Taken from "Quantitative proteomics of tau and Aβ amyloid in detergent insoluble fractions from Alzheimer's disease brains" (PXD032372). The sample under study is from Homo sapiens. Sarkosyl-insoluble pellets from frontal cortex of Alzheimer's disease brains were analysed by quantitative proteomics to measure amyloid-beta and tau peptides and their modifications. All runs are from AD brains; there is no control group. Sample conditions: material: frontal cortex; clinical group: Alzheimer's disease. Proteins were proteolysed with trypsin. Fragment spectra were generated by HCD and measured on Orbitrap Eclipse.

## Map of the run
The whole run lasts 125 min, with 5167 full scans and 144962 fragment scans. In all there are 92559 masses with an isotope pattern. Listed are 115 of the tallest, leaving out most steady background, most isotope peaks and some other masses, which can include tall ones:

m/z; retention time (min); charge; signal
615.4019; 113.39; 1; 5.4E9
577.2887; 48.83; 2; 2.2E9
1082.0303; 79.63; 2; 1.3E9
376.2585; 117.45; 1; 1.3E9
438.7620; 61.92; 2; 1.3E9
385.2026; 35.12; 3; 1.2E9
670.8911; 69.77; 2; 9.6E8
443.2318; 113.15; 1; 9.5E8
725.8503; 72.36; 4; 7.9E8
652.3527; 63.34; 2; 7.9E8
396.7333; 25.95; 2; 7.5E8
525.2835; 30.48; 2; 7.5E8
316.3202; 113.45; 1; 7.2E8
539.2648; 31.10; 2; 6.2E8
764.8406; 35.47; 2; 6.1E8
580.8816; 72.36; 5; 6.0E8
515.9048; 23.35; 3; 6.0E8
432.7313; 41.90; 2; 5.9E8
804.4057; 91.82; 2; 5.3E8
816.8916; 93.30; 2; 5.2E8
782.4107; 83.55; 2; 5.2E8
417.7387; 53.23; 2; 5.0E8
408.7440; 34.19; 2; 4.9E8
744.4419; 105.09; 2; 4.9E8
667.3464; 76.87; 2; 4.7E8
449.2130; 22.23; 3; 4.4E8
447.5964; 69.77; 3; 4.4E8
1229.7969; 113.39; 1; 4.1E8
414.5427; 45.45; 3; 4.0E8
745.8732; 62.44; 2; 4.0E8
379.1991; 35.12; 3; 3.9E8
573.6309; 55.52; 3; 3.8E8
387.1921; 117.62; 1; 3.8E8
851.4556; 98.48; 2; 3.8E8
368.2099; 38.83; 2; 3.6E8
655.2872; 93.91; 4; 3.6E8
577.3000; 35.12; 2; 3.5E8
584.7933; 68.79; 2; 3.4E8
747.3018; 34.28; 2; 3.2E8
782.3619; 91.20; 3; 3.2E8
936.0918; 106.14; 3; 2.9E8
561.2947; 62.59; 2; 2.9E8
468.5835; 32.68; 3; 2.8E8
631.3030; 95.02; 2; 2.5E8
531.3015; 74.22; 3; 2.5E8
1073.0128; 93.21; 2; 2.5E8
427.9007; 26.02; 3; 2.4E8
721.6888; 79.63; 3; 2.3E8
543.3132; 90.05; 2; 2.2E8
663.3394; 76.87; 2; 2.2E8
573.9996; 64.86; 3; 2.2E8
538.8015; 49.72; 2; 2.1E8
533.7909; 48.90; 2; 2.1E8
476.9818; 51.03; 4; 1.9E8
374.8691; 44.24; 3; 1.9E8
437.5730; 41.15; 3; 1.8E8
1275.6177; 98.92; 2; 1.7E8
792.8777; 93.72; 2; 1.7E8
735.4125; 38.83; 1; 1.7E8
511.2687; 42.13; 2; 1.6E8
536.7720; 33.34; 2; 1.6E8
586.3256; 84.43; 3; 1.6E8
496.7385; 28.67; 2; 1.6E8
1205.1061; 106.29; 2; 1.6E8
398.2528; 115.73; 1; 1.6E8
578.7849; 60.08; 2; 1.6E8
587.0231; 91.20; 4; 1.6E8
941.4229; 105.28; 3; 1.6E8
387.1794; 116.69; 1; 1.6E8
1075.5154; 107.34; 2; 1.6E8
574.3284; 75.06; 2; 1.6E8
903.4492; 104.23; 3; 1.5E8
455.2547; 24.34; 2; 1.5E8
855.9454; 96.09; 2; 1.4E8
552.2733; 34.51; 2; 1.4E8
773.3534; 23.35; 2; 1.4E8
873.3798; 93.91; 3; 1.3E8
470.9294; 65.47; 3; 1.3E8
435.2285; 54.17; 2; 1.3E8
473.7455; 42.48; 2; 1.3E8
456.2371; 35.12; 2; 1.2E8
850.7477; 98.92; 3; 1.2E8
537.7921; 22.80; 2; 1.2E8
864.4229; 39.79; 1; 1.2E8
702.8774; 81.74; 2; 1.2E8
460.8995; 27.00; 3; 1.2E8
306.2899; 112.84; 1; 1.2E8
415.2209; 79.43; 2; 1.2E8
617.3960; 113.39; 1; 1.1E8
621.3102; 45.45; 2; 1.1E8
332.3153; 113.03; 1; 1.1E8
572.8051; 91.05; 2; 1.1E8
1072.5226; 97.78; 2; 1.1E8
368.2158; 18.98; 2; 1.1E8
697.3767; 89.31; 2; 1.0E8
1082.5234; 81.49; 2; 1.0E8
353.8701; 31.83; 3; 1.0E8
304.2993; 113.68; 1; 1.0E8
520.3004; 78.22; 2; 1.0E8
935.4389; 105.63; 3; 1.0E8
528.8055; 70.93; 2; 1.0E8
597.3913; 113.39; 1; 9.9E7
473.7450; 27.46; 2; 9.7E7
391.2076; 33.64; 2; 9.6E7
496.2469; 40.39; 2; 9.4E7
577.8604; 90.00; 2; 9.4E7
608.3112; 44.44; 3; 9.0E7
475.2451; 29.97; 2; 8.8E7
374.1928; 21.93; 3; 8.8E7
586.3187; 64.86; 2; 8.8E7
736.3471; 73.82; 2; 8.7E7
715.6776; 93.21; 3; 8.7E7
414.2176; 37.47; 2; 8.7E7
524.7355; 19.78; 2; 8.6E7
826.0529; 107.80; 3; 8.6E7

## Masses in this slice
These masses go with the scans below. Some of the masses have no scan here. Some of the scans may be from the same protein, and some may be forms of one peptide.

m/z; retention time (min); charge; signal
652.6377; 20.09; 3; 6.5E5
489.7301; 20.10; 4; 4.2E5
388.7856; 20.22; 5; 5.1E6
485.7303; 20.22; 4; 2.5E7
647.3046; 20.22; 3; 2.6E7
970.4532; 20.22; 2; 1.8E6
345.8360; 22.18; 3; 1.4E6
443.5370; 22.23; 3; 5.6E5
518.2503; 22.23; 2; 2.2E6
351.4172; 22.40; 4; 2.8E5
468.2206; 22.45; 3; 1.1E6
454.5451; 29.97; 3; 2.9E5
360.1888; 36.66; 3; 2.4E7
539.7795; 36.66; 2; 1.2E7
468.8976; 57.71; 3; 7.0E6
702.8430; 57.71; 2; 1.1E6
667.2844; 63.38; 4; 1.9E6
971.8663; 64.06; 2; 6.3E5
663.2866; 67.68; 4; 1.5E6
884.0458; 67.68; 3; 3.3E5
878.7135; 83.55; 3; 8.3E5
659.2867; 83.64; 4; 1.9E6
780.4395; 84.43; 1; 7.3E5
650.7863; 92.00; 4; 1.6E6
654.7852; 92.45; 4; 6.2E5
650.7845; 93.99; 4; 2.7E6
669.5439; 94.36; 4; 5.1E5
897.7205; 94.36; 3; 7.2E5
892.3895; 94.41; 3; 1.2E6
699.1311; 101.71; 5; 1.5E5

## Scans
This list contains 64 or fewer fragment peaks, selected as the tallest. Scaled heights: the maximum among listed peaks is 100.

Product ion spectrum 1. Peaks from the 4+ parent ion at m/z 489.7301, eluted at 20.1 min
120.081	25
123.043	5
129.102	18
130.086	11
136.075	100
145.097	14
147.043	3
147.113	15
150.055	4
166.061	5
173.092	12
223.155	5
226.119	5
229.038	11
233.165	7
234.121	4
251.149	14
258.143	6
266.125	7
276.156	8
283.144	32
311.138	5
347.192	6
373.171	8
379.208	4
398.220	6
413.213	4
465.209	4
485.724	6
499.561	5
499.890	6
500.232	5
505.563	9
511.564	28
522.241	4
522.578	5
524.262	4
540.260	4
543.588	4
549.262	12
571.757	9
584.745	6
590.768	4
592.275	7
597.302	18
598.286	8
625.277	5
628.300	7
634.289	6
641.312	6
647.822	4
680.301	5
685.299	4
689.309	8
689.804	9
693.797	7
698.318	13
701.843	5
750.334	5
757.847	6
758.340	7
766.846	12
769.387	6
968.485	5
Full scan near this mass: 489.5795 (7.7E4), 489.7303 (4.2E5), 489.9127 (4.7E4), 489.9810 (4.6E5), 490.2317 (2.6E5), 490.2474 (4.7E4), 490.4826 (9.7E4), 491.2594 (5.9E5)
Best candidate: YFLHQSHEEREH[Oxidation]AEK (60%) or YFLHQSH[Oxidation]EEREHAEK (10%)
Positional isomers that this scan does not fully resolve.
Protein: Ferritin heavy chain (FTH1, P02794), if the peptide is right
Ions assigned (top candidate):
120.081: imm F
129.102: y1-H2O
130.086: y1-NH3
136.075: imm Y
147.113: y1
223.155: internal-LH-CO
251.149: internal-LH
258.143: y2-H2O
266.125: internal-HQ
276.156: y2
283.144: a2
311.138: b2
347.192: y3
379.208: internal-LHQ
398.220: internal-FLH
511.564: y12(3+)
522.241: y8(2+)
549.262: y13(3+)
590.768: y9(2+)
598.286: y14(3+)
625.277: y10-H2O(2+)
634.289: y10(2+)
689.309: y11-H2O(2+)
689.804: y11-NH3(2+)
698.318: y11(2+)
757.847: y12-H2O(2+)
758.340: y12-NH3(2+)
766.846: y12(2+)

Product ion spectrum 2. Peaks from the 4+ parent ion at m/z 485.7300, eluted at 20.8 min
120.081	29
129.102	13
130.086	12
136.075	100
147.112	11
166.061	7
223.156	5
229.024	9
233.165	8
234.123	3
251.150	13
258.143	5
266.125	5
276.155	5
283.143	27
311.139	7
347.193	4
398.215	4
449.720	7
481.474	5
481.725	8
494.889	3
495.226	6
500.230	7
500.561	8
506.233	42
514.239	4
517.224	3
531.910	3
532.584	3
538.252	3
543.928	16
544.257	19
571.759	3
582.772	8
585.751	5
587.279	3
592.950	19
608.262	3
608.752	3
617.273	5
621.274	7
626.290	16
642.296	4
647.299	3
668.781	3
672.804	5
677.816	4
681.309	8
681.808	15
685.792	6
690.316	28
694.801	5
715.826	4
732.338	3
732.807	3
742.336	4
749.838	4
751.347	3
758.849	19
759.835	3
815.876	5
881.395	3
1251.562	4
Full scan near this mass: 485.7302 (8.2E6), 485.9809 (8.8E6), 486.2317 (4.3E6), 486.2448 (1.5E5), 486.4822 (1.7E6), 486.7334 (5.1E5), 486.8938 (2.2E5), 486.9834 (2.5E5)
Best candidate: YFLHQSHEEREHAEK (99%)
Protein: Ferritin heavy chain (FTH1, P02794)
Ions assigned:
120.081: imm F
129.102: y1-H2O
130.086: y1-NH3
136.075: imm Y
147.112: y1
223.156: internal-LH-CO
251.150: internal-LH
258.143: y2-H2O
266.125: internal-HQ
276.155: y2
283.143: a2
311.139: b2
347.193: y3
398.215: internal-FLH
449.720: y7(2+)
481.474: parent-NH3(4+)
481.725: parent-NH3(4+) iso1
506.233: y12(3+)
514.239: y8(2+)
531.910: b12(3+)
543.928: y13(3+)
544.257: y13(3+) iso1
582.772: y9(2+)
592.950: y14(3+)
626.290: y10(2+)
681.309: y11-H2O(2+)
681.808: y11-NH3(2+)
690.316: y11(2+)
749.838: y12-H2O(2+)
758.849: y12(2+)
1251.562: y10

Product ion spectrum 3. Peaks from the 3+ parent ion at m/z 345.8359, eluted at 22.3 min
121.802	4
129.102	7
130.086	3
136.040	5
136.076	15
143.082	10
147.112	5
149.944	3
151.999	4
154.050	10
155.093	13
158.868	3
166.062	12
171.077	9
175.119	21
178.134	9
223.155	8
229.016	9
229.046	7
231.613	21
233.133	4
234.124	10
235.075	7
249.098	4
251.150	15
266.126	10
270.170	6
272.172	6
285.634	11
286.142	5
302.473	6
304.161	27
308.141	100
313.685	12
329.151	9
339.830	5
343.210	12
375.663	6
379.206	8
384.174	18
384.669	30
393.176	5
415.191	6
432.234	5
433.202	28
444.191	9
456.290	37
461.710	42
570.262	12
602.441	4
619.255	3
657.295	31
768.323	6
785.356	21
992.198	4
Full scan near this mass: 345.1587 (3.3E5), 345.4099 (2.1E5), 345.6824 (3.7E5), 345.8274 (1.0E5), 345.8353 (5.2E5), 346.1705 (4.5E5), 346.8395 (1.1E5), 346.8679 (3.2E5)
Best candidate: LHQSHEER (99%)
Protein: Ferritin heavy chain (FTH1, P02794)
Ions assigned:
175.119: y1
223.155: a2
251.150: b2
266.126: internal-HQ
285.634: y4(2+)
304.161: y2
308.141: y7(3+)
329.151: y5(2+)
339.830: parent-H2O(3+)
379.206: b3
384.174: y6-H2O(2+)
384.669: y6-NH3(2+)
393.176: y6(2+)
415.191: y3-H2O
433.202: y3
461.710: y7(2+)
570.262: y4
657.295: y5
768.323: y6-NH3
785.356: y6

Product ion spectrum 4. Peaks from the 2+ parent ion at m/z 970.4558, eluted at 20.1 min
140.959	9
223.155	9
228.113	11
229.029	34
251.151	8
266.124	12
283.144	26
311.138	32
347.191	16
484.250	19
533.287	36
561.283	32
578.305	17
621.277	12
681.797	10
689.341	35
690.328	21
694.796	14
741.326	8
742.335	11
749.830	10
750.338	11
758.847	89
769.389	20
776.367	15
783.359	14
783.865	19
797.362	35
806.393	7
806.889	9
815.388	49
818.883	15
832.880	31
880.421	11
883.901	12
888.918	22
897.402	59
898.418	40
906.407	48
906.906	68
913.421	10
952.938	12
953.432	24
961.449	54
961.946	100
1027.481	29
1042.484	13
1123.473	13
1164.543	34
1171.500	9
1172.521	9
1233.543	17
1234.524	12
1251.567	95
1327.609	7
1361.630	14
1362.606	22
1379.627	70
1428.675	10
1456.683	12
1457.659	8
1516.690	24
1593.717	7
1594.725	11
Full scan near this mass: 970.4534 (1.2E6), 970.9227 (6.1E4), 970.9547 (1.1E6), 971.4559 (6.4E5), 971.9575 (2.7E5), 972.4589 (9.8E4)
The same neutral mass as scan 2, at another charge. The peaks in common include scan 2's b2, y3, y10, y11(2+) and y12(2+).
Best candidate: YFLHQSHEEREHAEK (99%)
Protein: Ferritin heavy chain (FTH1, P02794)
Ions assigned:
223.155: internal-LH-CO
251.151: internal-LH
266.124: internal-HQ
283.144: a2
311.138: b2
347.191: y3
484.250: y4
533.287: a4
561.283: b4
681.797: y11-NH3(2+)
689.341: b5
690.328: y11(2+)
749.830: y12-H2O(2+)
750.338: y12-NH3(2+)
758.847: y12(2+)
769.389: y6
776.367: b6
797.362: b12(2+)
806.393: y13-H2O(2+)
806.889: y13-NH3(2+)
815.388: y13(2+)
832.880: b13(2+)
880.421: y7-H2O
888.918: y14(2+)
897.402: b14(2+)
913.421: b7
961.449: parent-H2O(2+)
961.946: parent-NH3(2+)
1027.481: y8
1042.484: b8
1164.543: y9
1171.500: b9
1233.543: y10-H2O
1234.524: y10-NH3
1251.567: y10
1327.609: b10
1361.630: y11-H2O
1362.606: y11-NH3
1379.627: y11
1456.683: b11
1516.690: y12
1593.717: b12
1594.725: b12 iso1

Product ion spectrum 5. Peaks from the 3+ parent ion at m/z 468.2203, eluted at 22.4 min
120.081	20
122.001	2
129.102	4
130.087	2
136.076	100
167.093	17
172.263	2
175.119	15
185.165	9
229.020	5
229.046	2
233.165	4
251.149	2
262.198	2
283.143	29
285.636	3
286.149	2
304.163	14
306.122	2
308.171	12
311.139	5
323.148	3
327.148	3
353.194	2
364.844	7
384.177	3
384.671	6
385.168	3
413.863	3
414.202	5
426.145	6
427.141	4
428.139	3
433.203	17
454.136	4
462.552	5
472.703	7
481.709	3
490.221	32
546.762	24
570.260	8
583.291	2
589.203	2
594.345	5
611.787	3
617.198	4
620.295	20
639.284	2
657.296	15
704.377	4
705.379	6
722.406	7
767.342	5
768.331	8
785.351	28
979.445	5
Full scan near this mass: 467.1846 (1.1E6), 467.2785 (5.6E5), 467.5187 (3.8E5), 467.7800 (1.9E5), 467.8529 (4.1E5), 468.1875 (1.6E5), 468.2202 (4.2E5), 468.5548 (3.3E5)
Against scan 3, this peptide measures about 367.15 Da heavier. The peaks in common include that scan's y1, y2, y3, y4, y4(2+), y5 and y6.
Best candidate: YFLH[Carbamidomethyl]QSHEER (90%)
Protein: Ferritin heavy chain (FTH1, P02794)
Ions assigned:
120.081: imm F
136.076: imm Y
175.119: y1
283.143: a2
285.636: y4(2+)
286.149: y2-H2O
304.163: y2
308.171: internal-LH[Carbamidomethyl]
311.139: b2
323.148: internal-H[Carbamidomethyl]Q
327.148: y7(3+)
364.844: y8(3+)
384.177: y6-H2O(2+)
384.671: y6-NH3(2+)
433.203: y3
462.552: parent-NH3(3+)
481.709: y7-NH3(2+)
490.221: y7(2+)
546.762: y8(2+)
570.260: y4
611.787: y9-NH3(2+)
620.295: y9(2+)
639.284: y5-H2O
657.296: y5
767.342: y6-H2O
768.331: y6-NH3
785.351: y6
979.445: y7

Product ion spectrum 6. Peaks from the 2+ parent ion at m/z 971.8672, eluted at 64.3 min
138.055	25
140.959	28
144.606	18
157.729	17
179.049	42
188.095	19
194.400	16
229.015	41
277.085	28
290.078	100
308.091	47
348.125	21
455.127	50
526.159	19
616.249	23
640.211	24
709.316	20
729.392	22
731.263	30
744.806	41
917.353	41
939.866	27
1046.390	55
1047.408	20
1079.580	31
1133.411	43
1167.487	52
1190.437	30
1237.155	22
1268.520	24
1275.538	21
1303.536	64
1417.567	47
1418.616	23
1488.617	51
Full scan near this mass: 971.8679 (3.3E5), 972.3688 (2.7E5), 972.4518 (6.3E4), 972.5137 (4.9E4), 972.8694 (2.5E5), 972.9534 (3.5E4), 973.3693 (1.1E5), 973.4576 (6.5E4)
Best candidate: KPDC[Carbamidomethyl]DDWESGLNAM[Oxidation]EC[Carbamidomethyl] (99%)
Protein: Ferritin heavy chain (FTH1, P02794)
Ions assigned:
179.049: y1
277.085: internal-M[Oxidation]E
290.078: y2-H2O
308.091: y2
348.125: internal-AM[Oxidation]E
455.127: y3
526.159: y4
616.249: b5
640.211: y5
731.263: b6
744.806: b13(2+)
917.353: b7
939.866: parent-CH4SO(2+)
1046.390: b8
1133.411: b9
1190.437: b10
1275.538: a11
1303.536: b11
1417.567: b12
1488.617: b13

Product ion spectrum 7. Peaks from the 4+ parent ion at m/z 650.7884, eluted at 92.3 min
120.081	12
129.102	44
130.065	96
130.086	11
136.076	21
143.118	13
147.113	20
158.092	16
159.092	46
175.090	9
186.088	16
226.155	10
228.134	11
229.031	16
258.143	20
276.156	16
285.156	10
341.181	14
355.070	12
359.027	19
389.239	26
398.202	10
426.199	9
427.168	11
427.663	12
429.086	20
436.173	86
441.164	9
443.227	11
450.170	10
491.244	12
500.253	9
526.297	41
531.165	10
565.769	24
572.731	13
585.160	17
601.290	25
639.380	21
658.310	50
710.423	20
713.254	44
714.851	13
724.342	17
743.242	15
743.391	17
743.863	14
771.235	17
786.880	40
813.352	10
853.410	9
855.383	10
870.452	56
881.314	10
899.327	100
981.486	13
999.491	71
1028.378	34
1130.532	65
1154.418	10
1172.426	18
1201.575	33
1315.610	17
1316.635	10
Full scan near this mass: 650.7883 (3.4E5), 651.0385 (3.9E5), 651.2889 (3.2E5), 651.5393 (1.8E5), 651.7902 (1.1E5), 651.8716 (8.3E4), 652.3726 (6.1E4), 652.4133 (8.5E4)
Best candidate: KPDC[Carbamidomethyl]D[Dehydrated]DWESGLNAMEC[Carbamidomethyl]ALHLEK (45%) or KPDC[Carbamidomethyl]DD[Dehydrated]WESGLNAMEC[Carbamidomethyl]ALHLEK (40%) or KPD[Dehydrated]C[Carbamidomethyl]DDWESGLNAMEC[Carbamidomethyl]ALHLEK (5%)
Positional isomers that this scan does not fully resolve.
Protein: Ferritin heavy chain (FTH1, P02794)
Ions assigned (top candidate):
129.102: y1-H2O
130.086: y1-NH3
147.113: y1
158.092: internal-NA-CO
159.092: imm W
186.088: internal-NA
226.155: b2
228.134: internal-LN
258.143: y2-H2O
276.156: y2
285.156: internal-GLN
341.181: b3
389.239: y3
441.164: b7-H2O(2+)
450.170: b7(2+)
491.244: y8-H2O(2+)
500.253: y8(2+)
526.297: y4
565.769: y9(2+)
585.160: internal-PDC[Carbamidomethyl]D[Dehydrated]D
601.290: y10(2+)
639.380: y5
658.310: y11(2+)
710.423: y6
713.254: b6
714.851: y12(2+)
771.235: internal-PDC[Carbamidomethyl]D[Dehydrated]DW
786.880: y14(2+)
870.452: y7
881.314: b7-H2O
899.327: b7
981.486: y8-H2O
999.491: y8
1028.378: b8
1130.532: y9
1154.418: b10-H2O
1172.426: b10
1201.575: y10
1315.610: y11

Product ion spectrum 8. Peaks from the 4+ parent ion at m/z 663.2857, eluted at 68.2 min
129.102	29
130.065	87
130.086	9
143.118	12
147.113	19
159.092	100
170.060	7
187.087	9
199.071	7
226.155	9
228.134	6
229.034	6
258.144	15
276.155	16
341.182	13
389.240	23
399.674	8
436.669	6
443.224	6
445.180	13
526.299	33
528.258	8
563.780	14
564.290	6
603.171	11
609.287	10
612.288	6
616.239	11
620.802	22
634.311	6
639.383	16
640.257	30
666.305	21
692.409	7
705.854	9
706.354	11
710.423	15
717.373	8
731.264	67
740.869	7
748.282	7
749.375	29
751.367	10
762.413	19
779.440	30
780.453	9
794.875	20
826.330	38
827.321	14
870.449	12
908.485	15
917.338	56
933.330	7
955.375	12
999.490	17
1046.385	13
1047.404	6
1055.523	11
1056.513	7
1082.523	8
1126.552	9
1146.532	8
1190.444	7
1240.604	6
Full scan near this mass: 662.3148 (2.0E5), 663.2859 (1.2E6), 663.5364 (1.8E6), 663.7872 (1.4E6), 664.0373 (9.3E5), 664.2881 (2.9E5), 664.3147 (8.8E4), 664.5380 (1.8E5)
Relative to scan 6, the neutral mass is about 707.39 Da heavier. Recurring here: that scan's b5, b6, b7, b8 and b10.
Best candidate: KPDC[Carbamidomethyl]DDWESGLNAM[Dioxidation]EC[Carbamidomethyl]ALHLEK (85%)
Protein: Ferritin heavy chain (FTH1, P02794)
Ions assigned:
129.102: y1-H2O
130.086: y1-NH3
147.113: y1
159.092: imm W
226.155: b2
228.134: internal-LN
258.144: y2-H2O
276.155: y2
341.182: b3
389.240: y3
526.299: y4
603.171: internal-PDC[Carbamidomethyl]DD
616.239: b5
639.383: y5
692.409: y6-H2O
710.423: y6
731.264: b6
826.330: b14(2+)
870.449: y7
917.338: b7
999.490: y8
1046.385: b8
1190.444: b10

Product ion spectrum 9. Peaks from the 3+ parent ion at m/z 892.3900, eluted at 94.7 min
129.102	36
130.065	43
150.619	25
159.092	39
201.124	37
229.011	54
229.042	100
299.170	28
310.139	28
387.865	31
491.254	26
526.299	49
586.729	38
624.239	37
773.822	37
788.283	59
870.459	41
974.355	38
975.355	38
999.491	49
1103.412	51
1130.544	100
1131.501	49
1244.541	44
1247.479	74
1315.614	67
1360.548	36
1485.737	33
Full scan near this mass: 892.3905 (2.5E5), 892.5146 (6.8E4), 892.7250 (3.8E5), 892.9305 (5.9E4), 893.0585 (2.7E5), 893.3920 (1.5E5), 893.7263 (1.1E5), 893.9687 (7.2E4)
Best candidate: KPD[Carbamidomethyl]C[Carbamidomethyl]DDWESGLNAMEC[Carbamidomethyl]ALHLEK (10%) or KPDC[Carbamidomethyl]D[Carbamidomethyl]DWESGLNAMEC[Carbamidomethyl]ALHLEK (10%) or KPDC[Carbamidomethyl]DD[Carbamidomethyl]WESGLNAMEC[Carbamidomethyl]ALHLEK (10%)
Positional isomers that this scan does not fully resolve.
Protein: Ferritin heavy chain (FTH1, P02794), if the peptide is right
Ions assigned (top candidate):
129.102: y1-H2O
159.092: imm W
299.170: internal-LNA
491.254: y8-H2O(2+)
526.299: y4
586.729: b9-H2O(2+)
624.239: b10(2+)
788.283: b6
870.459: y7
974.355: b7
975.355: b7 iso1
999.491: y8
1103.412: b8
1130.544: y9
1247.479: b10
1315.614: y11
1360.548: b11
1485.737: y13

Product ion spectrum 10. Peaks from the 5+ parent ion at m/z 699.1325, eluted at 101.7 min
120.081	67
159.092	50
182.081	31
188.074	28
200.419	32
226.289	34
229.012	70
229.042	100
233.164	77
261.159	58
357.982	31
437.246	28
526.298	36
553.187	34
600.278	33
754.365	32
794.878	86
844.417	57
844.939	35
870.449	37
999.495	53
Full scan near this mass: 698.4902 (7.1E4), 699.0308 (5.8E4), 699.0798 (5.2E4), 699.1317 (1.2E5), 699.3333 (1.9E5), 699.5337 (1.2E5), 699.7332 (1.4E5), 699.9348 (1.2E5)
Relative to scan 8, this peptide measures about 841.51 Da heavier. Recurring here: scan 8's y4, y7 and y8.
Best candidate: IFLQDIKKPDC[Carbamidomethyl]DDWESGLNAM[Oxidation]EC[Carbamidomethyl]ALHLEK (60%)
Protein: Ferritin heavy chain (FTH1, P02794), if the peptide is right
Ions assigned:
120.081: imm F
159.092: imm W
233.164: a2
261.159: b2
526.298: y4
600.278: y10-H2O(2+)
794.878: b13(2+)
870.449: y7
999.495: y8

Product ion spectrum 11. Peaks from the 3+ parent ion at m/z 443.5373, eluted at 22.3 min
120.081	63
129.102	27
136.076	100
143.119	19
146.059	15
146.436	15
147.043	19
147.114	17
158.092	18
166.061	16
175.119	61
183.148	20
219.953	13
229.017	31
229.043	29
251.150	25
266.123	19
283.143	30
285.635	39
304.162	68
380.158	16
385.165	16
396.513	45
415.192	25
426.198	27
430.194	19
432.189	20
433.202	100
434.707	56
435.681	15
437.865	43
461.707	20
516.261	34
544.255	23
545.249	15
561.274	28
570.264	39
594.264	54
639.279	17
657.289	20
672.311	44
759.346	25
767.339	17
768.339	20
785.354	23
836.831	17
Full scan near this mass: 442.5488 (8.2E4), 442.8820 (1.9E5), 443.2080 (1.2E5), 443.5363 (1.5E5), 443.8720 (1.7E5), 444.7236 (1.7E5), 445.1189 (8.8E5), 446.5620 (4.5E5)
Best candidate: none found

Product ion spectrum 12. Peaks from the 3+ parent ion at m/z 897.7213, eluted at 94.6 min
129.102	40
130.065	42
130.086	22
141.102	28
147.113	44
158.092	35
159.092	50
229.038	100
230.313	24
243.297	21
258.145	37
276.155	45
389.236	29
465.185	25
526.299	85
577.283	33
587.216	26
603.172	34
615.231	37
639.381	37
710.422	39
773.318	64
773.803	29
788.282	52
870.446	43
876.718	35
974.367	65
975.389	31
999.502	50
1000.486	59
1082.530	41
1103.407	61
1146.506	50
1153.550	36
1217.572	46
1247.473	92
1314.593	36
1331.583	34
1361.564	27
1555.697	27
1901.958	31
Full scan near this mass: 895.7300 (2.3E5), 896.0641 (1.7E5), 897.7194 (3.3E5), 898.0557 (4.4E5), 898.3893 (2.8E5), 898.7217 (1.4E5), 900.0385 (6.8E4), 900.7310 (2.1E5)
Best candidate: KPD[Carbamidomethyl]C[Carbamidomethyl]DDWESGLNAM[Oxidation]EC[Carbamidomethyl]ALHLEK (15%) or KPDC[Carbamidomethyl]D[Carbamidomethyl]DWESGLNAM[Oxidation]EC[Carbamidomethyl]ALHLEK (15%) or KPDC[Carbamidomethyl]DD[Carbamidomethyl]WESGLNAM[Oxidation]EC[Carbamidomethyl]ALHLEK (15%) or [Carbamidomethyl]-KPDC[Carbamidomethyl]DDWESGLNAM[Oxidation]EC[Carbamidomethyl]ALHLEK (15%)
Positional isomers that this scan does not fully resolve.
Protein: Ferritin heavy chain (FTH1, P02794), if the peptide is right
Ions assigned (top candidate):
129.102: y1-H2O
130.086: y1-NH3
147.113: y1
159.092: imm W
258.145: y2-H2O
276.155: y2
389.236: y3
526.299: y4
587.216: b9-NH3(2+)
615.231: b10-H2O(2+)
639.381: y5
710.422: y6
773.318: b13(2+)
788.282: b6
870.446: y7
974.367: b7
999.502: y8
1082.530: y9-CH4SO
1103.407: b8
1146.506: y9
1217.572: y10
1247.473: b10
1314.593: y11-NH3
1331.583: y11

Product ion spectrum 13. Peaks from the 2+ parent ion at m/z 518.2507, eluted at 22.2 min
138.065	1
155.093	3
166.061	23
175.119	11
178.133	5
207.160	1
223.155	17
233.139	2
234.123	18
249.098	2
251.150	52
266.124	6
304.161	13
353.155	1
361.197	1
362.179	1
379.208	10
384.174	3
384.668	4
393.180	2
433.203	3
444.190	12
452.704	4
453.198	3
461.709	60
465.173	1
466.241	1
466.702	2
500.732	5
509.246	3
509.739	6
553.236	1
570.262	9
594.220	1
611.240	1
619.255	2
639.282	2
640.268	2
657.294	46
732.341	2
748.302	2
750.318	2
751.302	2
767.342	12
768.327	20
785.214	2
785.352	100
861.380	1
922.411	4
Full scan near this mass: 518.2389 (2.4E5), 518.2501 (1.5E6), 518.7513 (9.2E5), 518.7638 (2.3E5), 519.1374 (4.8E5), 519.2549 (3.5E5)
The same neutral mass as scan 3, in a different charge state and at about the same time. Shared peaks include that scan's y1, y2, y3, y4, y5, y6, y6(2+) and y7(2+).
Best candidate: LHQSHEER (99%)
Protein: Ferritin heavy chain (FTH1, P02794)
Ions assigned:
175.119: y1
223.155: a2
233.139: b2-H2O
251.150: b2
266.124: internal-HQ
304.161: y2
353.155: internal-HQS
361.197: b3-H2O
362.179: b3-NH3
379.208: b3
384.174: y6-H2O(2+)
384.668: y6-NH3(2+)
393.180: y6(2+)
433.203: y3
452.704: y7-H2O(2+)
453.198: y7-NH3(2+)
461.709: y7(2+)
466.241: b4
509.246: parent-H2O(2+)
509.739: parent-NH3(2+)
553.236: y4-NH3
570.262: y4
639.282: y5-H2O
640.268: y5-NH3
657.294: y5
732.341: b6
767.342: y6-H2O
768.327: y6-NH3
785.352: y6
861.380: b7
922.411: y7

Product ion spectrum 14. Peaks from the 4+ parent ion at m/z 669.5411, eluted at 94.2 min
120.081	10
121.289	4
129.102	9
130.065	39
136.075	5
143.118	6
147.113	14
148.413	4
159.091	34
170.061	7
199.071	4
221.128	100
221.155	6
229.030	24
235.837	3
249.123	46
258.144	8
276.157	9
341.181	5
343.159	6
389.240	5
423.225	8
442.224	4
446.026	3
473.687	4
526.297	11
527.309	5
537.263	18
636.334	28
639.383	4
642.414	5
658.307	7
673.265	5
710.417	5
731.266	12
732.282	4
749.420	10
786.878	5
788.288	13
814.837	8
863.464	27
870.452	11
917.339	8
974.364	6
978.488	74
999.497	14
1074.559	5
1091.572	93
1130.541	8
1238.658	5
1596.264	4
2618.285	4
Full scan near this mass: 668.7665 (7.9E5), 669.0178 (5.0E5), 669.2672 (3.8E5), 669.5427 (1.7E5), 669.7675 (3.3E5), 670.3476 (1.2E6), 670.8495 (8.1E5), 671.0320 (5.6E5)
Relative to scan 8, the neutral mass is about 25.02 Da heavier. The peaks in common include that scan's y1, y2, y3, y4, y5, y6, y7 and y8.
Best candidate: KPDC[Carbamidomethyl]D[Carbamidomethyl]DWESGLNAMEC[Carbamidomethyl]ALHLEK (50%) or [Carbamidomethyl]-KPDC[Carbamidomethyl]DDWESGLNAMEC[Carbamidomethyl]ALHLEK (10%)
Positional isomers that this scan does not fully resolve.
Protein: Ferritin heavy chain (FTH1, P02794), if the peptide is right
Ions assigned (top candidate):
129.102: y1-H2O
147.113: y1
159.091: imm W
258.144: y2-H2O
276.157: y2
341.181: b3
389.240: y3
526.297: y4
639.383: y5
658.307: y11(2+)
673.265: b5
710.417: y6
786.878: y14(2+)
788.288: b6
870.452: y7
974.364: b7
999.497: y8
1130.541: y9

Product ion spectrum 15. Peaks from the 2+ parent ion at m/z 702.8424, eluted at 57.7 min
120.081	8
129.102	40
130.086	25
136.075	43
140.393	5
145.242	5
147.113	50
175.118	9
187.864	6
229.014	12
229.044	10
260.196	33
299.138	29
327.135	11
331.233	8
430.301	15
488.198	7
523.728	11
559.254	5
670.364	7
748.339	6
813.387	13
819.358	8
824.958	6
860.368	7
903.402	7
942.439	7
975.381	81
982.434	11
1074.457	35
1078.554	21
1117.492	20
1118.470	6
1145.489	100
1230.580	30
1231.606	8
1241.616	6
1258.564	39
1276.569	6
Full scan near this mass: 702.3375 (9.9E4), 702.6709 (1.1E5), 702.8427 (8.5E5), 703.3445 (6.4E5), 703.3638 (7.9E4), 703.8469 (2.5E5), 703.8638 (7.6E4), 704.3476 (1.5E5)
Best candidate: YYFDRDDVALK (99%)
Protein: Ferritin heavy chain (FTH1, P02794)
Ions assigned:
120.081: imm F
129.102: y1-H2O
130.086: y1-NH3
136.075: imm Y
147.113: y1
260.196: y2
299.138: a2
327.135: b2
331.233: y3
430.301: y4
488.198: b7(2+)
860.368: b6
975.381: b7
1074.457: b8
1078.554: y9
1117.492: a9
1145.489: b9
1230.580: a10
1241.616: y10
1258.564: b10

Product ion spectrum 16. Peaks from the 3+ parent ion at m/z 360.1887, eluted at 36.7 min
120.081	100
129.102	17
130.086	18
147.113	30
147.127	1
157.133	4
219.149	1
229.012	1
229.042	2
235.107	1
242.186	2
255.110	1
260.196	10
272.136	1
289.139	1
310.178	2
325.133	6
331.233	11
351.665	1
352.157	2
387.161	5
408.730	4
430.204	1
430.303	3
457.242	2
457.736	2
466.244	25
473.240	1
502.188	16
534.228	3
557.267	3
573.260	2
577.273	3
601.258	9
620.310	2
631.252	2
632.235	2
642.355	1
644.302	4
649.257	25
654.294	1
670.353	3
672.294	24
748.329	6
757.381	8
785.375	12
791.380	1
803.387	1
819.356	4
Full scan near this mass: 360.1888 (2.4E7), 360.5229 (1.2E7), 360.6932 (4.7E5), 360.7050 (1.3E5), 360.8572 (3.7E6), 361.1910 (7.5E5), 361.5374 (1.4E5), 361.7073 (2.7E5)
Relative to scan 15, the neutral mass is about 326.13 Da lighter. The peaks in common include scan 15's y1, y2, y3 and y4. Moved by the same mass, divided by the ion's charge: scan 15's b7 to 649.257 (b5 here), b7(2+) to 325.133 (b5(2+) here), b8 to 748.329 (b6 here), b9 to 819.356 (b7 here).
Best candidate: FDRDDVALK (99%)
Protein: Ferritin heavy chain (FTH1, P02794)
Ions assigned:
120.081: imm F
129.102: y1-H2O
130.086: y1-NH3
147.113: y1
235.107: a2
242.186: y2-H2O
260.196: y2
272.136: internal-DR
325.133: b5(2+)
331.233: y3
387.161: internal-DRD
408.730: y7(2+)
430.303: y4
457.242: y8-H2O(2+)
457.736: y8-NH3(2+)
466.244: y8(2+)
502.188: internal-DRDD
534.228: b4
631.252: b5-H2O
632.235: b5-NH3
649.257: b5
748.329: b6
819.356: b7

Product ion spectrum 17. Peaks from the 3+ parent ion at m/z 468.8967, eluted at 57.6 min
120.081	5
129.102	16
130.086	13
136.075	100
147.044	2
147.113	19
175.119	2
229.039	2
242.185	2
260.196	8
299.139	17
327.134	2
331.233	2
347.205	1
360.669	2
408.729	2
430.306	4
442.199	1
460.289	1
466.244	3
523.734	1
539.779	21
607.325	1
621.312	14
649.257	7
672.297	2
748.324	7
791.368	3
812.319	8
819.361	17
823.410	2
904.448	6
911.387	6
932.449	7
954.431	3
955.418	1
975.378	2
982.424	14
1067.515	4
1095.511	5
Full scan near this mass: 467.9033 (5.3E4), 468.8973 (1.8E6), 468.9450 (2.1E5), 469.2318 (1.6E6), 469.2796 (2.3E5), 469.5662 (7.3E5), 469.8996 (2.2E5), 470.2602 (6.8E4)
Same neutral mass as scan 15, in a different charge state and at about the same time. Shared peaks include that scan's b2, b7, y1, y2, y3 and y4.
Best candidate: YYFDRDDVALK (99%)
Protein: Ferritin heavy chain (FTH1, P02794)
Ions assigned:
120.081: imm F
129.102: y1-H2O
130.086: y1-NH3
136.075: imm Y
147.113: y1
242.185: y2-H2O
260.196: y2
299.139: a2
327.134: b2
331.233: y3
408.729: y7(2+)
430.306: y4
466.244: y8(2+)
539.779: y9(2+)
621.312: y10(2+)
975.378: b7

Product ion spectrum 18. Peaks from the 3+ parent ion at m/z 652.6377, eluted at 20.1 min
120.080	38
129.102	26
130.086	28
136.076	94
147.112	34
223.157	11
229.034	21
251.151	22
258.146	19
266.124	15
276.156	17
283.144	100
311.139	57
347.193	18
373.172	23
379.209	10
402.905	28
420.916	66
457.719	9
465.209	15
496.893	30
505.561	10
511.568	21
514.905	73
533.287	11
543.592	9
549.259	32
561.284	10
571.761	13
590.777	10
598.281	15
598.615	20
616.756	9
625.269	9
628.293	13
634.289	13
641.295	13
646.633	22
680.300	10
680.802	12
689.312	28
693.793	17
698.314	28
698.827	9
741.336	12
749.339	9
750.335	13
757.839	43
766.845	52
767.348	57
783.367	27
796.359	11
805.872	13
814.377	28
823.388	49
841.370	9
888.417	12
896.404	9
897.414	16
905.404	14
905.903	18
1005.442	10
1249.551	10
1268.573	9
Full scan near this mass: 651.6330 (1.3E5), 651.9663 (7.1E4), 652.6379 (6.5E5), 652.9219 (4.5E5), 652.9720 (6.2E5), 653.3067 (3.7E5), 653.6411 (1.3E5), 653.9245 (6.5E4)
Against scan 4, the neutral mass is about 15.99 Da heavier. The peaks in common include that scan's b2, b4 and y3. Shifted by that mass, divided by the ion's charge: that scan's b14(2+) to 905.404, y11(2+) to 698.314, y12(2+) to 766.845, y13(2+) to 823.388.
Best candidate: YFLHQSHEEREH[Oxidation]AEK (65%) or YFLHQSH[Oxidation]EEREHAEK (5%)
Positional isomers that this scan does not fully resolve.
Protein: Ferritin heavy chain (FTH1, P02794), if the peptide is right
Ions assigned (top candidate):
120.080: imm F
129.102: y1-H2O
130.086: y1-NH3
136.076: imm Y
147.112: y1
223.157: internal-LH-CO
251.151: internal-LH
258.146: y2-H2O
266.124: internal-HQ
276.156: y2
283.144: a2
311.139: b2
347.193: y3
379.209: internal-LHQ
457.719: y7(2+)
511.568: y12(3+)
533.287: a4
549.259: y13(3+)
561.284: b4
590.777: y9(2+)
598.281: y14(3+)
598.615: y14(3+) iso1
634.289: y10(2+)
646.633: parent-H2O(3+)
689.312: y11-H2O(2+)
698.314: y11(2+)
757.839: y12-H2O(2+)
766.845: y12(2+)
767.348: y12(2+) iso1
796.359: b12-H2O(2+)
814.377: y13-H2O(2+)
823.388: y13(2+)
888.417: y14-NH3(2+)
896.404: b7-NH3
897.414: y7-NH3
905.404: b14(2+)
905.903: b14(2+) iso1
1249.551: y10-H2O

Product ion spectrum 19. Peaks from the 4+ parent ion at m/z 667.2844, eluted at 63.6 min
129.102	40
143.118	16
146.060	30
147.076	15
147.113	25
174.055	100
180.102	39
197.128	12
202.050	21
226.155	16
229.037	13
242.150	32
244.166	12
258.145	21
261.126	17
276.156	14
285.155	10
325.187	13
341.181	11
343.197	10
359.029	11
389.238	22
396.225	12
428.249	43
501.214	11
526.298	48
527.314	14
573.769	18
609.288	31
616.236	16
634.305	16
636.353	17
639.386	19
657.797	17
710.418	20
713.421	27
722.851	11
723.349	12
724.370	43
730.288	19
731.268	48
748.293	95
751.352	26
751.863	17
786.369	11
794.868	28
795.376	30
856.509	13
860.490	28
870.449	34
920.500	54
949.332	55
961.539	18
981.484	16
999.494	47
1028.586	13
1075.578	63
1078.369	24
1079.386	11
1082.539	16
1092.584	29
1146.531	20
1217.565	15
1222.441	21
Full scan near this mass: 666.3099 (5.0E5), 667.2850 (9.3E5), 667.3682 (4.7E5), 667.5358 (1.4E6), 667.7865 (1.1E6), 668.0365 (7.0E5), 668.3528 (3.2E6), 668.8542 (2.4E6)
Against scan 8, the neutral mass is about 15.99 Da heavier. Recurring here: that scan's y1, y2, y3, y4, y5, y6, y7 and y8.
Best candidate: KPDC[Carbamidomethyl]DDW[Dioxidation]ESGLNAM[Oxidation]EC[Carbamidomethyl]ALHLEK (90%)
Protein: Ferritin heavy chain (FTH1, P02794)
Ions assigned:
129.102: y1-H2O
147.113: y1
226.155: b2
258.145: y2-H2O
276.156: y2
285.155: internal-GLN
341.181: b3
389.238: y3
501.214: b4
526.298: y4
573.769: y9(2+)
609.288: y10(2+)
616.236: b5
639.386: y5
657.797: y11-NH3(2+)
710.418: y6
722.851: y12(2+)
723.349: y12(2+) iso1
731.268: b6
751.352: y13(2+)
786.369: y14-NH3(2+)
794.868: y14(2+)
795.376: y14(2+) iso1
870.449: y7
949.332: b7
981.484: y8-H2O
999.494: y8
1078.369: b8
1146.531: y9
1217.565: y10
1222.441: b10

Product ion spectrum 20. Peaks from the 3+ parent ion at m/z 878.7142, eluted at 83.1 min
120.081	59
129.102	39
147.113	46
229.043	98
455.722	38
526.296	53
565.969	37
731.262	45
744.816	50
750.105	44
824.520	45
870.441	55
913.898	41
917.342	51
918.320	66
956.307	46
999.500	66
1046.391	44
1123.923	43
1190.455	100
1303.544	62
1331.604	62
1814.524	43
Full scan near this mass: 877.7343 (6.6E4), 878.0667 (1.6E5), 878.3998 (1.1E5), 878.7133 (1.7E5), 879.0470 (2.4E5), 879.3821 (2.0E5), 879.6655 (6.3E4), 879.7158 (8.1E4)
Relative to scan 19, this peptide measures about 31.99 Da lighter. Shared peaks include scan 19's b6, y1, y4, y7 and y8. Shifted by that mass: scan 19's b7 to 917.342, b8 to 1046.391, b10 to 1190.455.
Best candidate: KPDC[Carbamidomethyl]DDWESGLNAM[Oxidation]EC[Carbamidomethyl]ALHLEK (90%)
Protein: Ferritin heavy chain (FTH1, P02794)
Ions assigned:
129.102: y1-H2O
147.113: y1
526.296: y4
731.262: b6
744.816: b13(2+)
870.441: y7
917.342: b7
999.500: y8
1046.391: b8
1190.455: b10
1303.544: b11
1331.604: y11

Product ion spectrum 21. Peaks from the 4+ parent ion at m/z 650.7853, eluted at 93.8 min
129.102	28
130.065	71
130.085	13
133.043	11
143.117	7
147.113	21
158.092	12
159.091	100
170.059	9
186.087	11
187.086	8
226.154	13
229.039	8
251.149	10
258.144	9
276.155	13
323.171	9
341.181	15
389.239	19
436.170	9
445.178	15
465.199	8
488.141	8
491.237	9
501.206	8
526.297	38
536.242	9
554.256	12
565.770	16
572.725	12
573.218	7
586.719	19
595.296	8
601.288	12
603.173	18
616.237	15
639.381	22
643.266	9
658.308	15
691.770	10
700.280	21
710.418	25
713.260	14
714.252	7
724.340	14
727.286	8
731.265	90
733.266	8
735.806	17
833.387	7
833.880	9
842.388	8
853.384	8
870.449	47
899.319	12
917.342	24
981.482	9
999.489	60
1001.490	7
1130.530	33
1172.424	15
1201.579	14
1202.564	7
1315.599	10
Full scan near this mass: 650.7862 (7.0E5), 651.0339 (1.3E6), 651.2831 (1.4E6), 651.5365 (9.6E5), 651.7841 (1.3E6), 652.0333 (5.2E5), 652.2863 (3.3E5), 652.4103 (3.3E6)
Compared with scan 20, this peptide measures about 34.01 Da lighter. Shared peaks include scan 20's b6, b7, y1, y4, y7 and y8.
Best candidate: KPDC[Carbamidomethyl]DDWES[Dehydrated]GLNAMEC[Carbamidomethyl]ALHLEK (50%) or KPDC[Carbamidomethyl]DDWE[Dehydrated]SGLNAMEC[Carbamidomethyl]ALHLEK (35%)
Positional isomers that this scan does not fully resolve.
Protein: Ferritin heavy chain (FTH1, P02794)
Ions assigned (top candidate):
129.102: y1-H2O
130.085: y1-NH3
133.043: imm C(cam)
147.113: y1
158.092: internal-NA-CO
159.091: imm W
186.087: internal-NA
226.154: b2
251.149: internal-LH
258.144: y2-H2O
276.155: y2
323.171: b3-H2O
341.181: b3
389.239: y3
488.141: internal-PDC[Carbamidomethyl]D
501.206: b4
526.297: y4
565.770: y9(2+)
586.719: b10(2+)
601.288: y10(2+)
603.173: internal-PDC[Carbamidomethyl]DD
616.237: b5
639.381: y5
643.266: b11(2+)
658.308: y11(2+)
691.770: b12-NH3(2+)
700.280: b12(2+)
710.418: y6
713.260: b6-H2O
727.286: b13-NH3(2+)
731.265: b6
735.806: b13(2+)
833.387: y15-H2O(2+)
833.880: y15-NH3(2+)
842.388: y15(2+)
870.449: y7
917.342: b7
981.482: y8-H2O
999.489: y8
1130.530: y9
1172.424: b10
1201.579: y10
1315.599: y11

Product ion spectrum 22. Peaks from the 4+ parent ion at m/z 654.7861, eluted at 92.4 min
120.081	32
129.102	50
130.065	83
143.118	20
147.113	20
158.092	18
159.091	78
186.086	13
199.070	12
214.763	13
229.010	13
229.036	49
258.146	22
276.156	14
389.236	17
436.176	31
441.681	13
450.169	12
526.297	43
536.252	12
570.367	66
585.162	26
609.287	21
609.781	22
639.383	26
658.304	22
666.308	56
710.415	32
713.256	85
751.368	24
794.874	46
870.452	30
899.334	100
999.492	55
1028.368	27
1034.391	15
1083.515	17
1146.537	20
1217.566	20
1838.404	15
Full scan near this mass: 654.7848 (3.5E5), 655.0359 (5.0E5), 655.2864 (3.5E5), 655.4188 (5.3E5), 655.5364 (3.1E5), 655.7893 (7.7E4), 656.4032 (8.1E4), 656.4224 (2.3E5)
Best candidate: KPD[Dehydrated]C[Carbamidomethyl]DDWESGLNAM[Oxidation]EC[Carbamidomethyl]ALHLEK (30%) or KPDC[Carbamidomethyl]D[Dehydrated]DWESGLNAM[Oxidation]EC[Carbamidomethyl]ALHLEK (30%) or KPDC[Carbamidomethyl]DD[Dehydrated]WESGLNAM[Oxidation]EC[Carbamidomethyl]ALHLEK (30%)
Positional isomers that this scan does not fully resolve.
Protein: Ferritin heavy chain (FTH1, P02794)
Ions assigned (top candidate):
129.102: y1-H2O
147.113: y1
158.092: internal-NA-CO
159.091: imm W
186.086: internal-NA
258.146: y2-H2O
276.156: y2
389.236: y3
450.169: b7(2+)
526.297: y4
585.162: internal-PD[Dehydrated]C[Carbamidomethyl]DD
609.287: y10(2+)
639.383: y5
666.308: y11(2+)
710.415: y6
713.256: b6
751.368: y13(2+)
794.874: y14(2+)
870.452: y7
899.334: b7
999.492: y8
1028.368: b8
1146.537: y9
1217.566: y10

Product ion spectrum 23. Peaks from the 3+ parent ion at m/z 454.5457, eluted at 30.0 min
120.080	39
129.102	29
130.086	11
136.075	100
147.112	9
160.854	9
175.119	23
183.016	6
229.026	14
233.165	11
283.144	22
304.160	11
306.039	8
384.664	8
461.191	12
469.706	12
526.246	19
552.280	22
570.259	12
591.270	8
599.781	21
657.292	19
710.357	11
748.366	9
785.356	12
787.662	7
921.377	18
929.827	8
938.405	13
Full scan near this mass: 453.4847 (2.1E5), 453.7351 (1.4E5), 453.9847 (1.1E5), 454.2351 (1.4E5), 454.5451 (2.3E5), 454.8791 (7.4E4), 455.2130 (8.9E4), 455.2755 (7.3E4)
Against scan 5, this peptide measures about 41.02 Da lighter. The peaks in common include scan 5's y1, y2, y4, y5 and y6. Moved by the same mass, divided by the ion's charge: that scan's y7 to 938.405, y7(2+) to 469.706, y8(2+) to 526.246, y9(2+) to 599.781.
Best candidate: YFLH[Oxidation]QSHEER (90%)
Protein: Ferritin heavy chain (FTH1, P02794)
Ions assigned:
120.080: imm F
136.075: imm Y
175.119: y1
283.144: a2
304.160: y2
384.664: y6-NH3(2+)
461.191: y7-NH3(2+)
469.706: y7(2+)
526.246: y8(2+)
570.259: y4
591.270: y9-NH3(2+)
599.781: y9(2+)
657.292: y5
785.356: y6
921.377: y7-NH3
938.405: y7

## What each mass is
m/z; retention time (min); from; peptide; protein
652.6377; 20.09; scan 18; YFLHQSHEEREH[Oxidation]AEK (uncertain); FTH1, if the peptide is right
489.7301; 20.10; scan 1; YFLHQSHEEREH[Oxidation]AEK (uncertain); FTH1, if the peptide is right
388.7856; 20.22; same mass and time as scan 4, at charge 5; YFLHQSHEEREHAEK; FTH1
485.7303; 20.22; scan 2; YFLHQSHEEREHAEK; FTH1
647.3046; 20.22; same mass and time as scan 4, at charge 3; YFLHQSHEEREHAEK; FTH1
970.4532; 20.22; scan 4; YFLHQSHEEREHAEK; FTH1
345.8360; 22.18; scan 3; LHQSHEER; FTH1
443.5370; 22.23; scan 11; unknown; -
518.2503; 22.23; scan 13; LHQSHEER; FTH1
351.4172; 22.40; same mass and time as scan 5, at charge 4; YFLH[Carbamidomethyl]QSHEER; FTH1
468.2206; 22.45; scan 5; YFLH[Carbamidomethyl]QSHEER; FTH1
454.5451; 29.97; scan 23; YFLH[Oxidation]QSHEER; FTH1
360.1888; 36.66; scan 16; FDRDDVALK; FTH1
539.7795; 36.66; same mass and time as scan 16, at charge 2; FDRDDVALK; FTH1
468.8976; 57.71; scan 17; YYFDRDDVALK; FTH1
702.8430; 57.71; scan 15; YYFDRDDVALK; FTH1
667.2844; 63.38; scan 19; KPDC[Carbamidomethyl]DDW[Dioxidation]ESGLNAM[Oxidation]EC[Carbamidomethyl]ALHLEK; FTH1
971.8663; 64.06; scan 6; KPDC[Carbamidomethyl]DDWESGLNAM[Oxidation]EC[Carbamidomethyl]; FTH1
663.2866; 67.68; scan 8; KPDC[Carbamidomethyl]DDWESGLNAM[Dioxidation]EC[Carbamidomethyl]ALHLEK; FTH1
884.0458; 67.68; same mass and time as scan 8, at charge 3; KPDC[Carbamidomethyl]DDWESGLNAM[Dioxidation]EC[Carbamidomethyl]ALHLEK; FTH1
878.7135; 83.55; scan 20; KPDC[Carbamidomethyl]DDWESGLNAM[Oxidation]EC[Carbamidomethyl]ALHLEK; FTH1
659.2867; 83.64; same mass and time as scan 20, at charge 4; KPDC[Carbamidomethyl]DDWESGLNAM[Oxidation]EC[Carbamidomethyl]ALHLEK; FTH1
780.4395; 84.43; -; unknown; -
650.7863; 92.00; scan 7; KPDC[Carbamidomethyl]D[Dehydrated]DWESGLNAMEC[Carbamidomethyl]ALHLEK (site uncertain); FTH1
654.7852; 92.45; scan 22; KPD[Dehydrated]C[Carbamidomethyl]DDWESGLNAM[Oxidation]EC[Carbamidomethyl]ALHLEK (site uncertain); FTH1
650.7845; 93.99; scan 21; KPDC[Carbamidomethyl]DDWES[Dehydrated]GLNAMEC[Carbamidomethyl]ALHLEK (site uncertain); FTH1
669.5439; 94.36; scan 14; KPDC[Carbamidomethyl]D[Carbamidomethyl]DWESGLNAMEC[Carbamidomethyl]ALHLEK (uncertain); FTH1, if the peptide is right
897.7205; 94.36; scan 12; KPD[Carbamidomethyl]C[Carbamidomethyl]DDWESGLNAM[Oxidation]EC[Carbamidomethyl]ALHLEK (only a guess); FTH1, if the peptide is right
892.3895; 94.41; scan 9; KPD[Carbamidomethyl]C[Carbamidomethyl]DDWESGLNAMEC[Carbamidomethyl]ALHLEK (only a guess); FTH1, if the peptide is right
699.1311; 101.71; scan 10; IFLQDIKKPDC[Carbamidomethyl]DDWESGLNAM[Oxidation]EC[Carbamidomethyl]ALHLEK (uncertain); FTH1, if the peptide is right

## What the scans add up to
- Scans 2, 3, 4, 5, 6, 7, 8, 13, 15, 16, 17, 19, 20, 21, 22 and 23: 7 peptides of Ferritin heavy chain (FTH1, P02794). These scans cover residues 40-50, 55-69 and 88-109 of its 183 residues. Scans 1, 9, 10, 12, 14 and 18 may belong here too.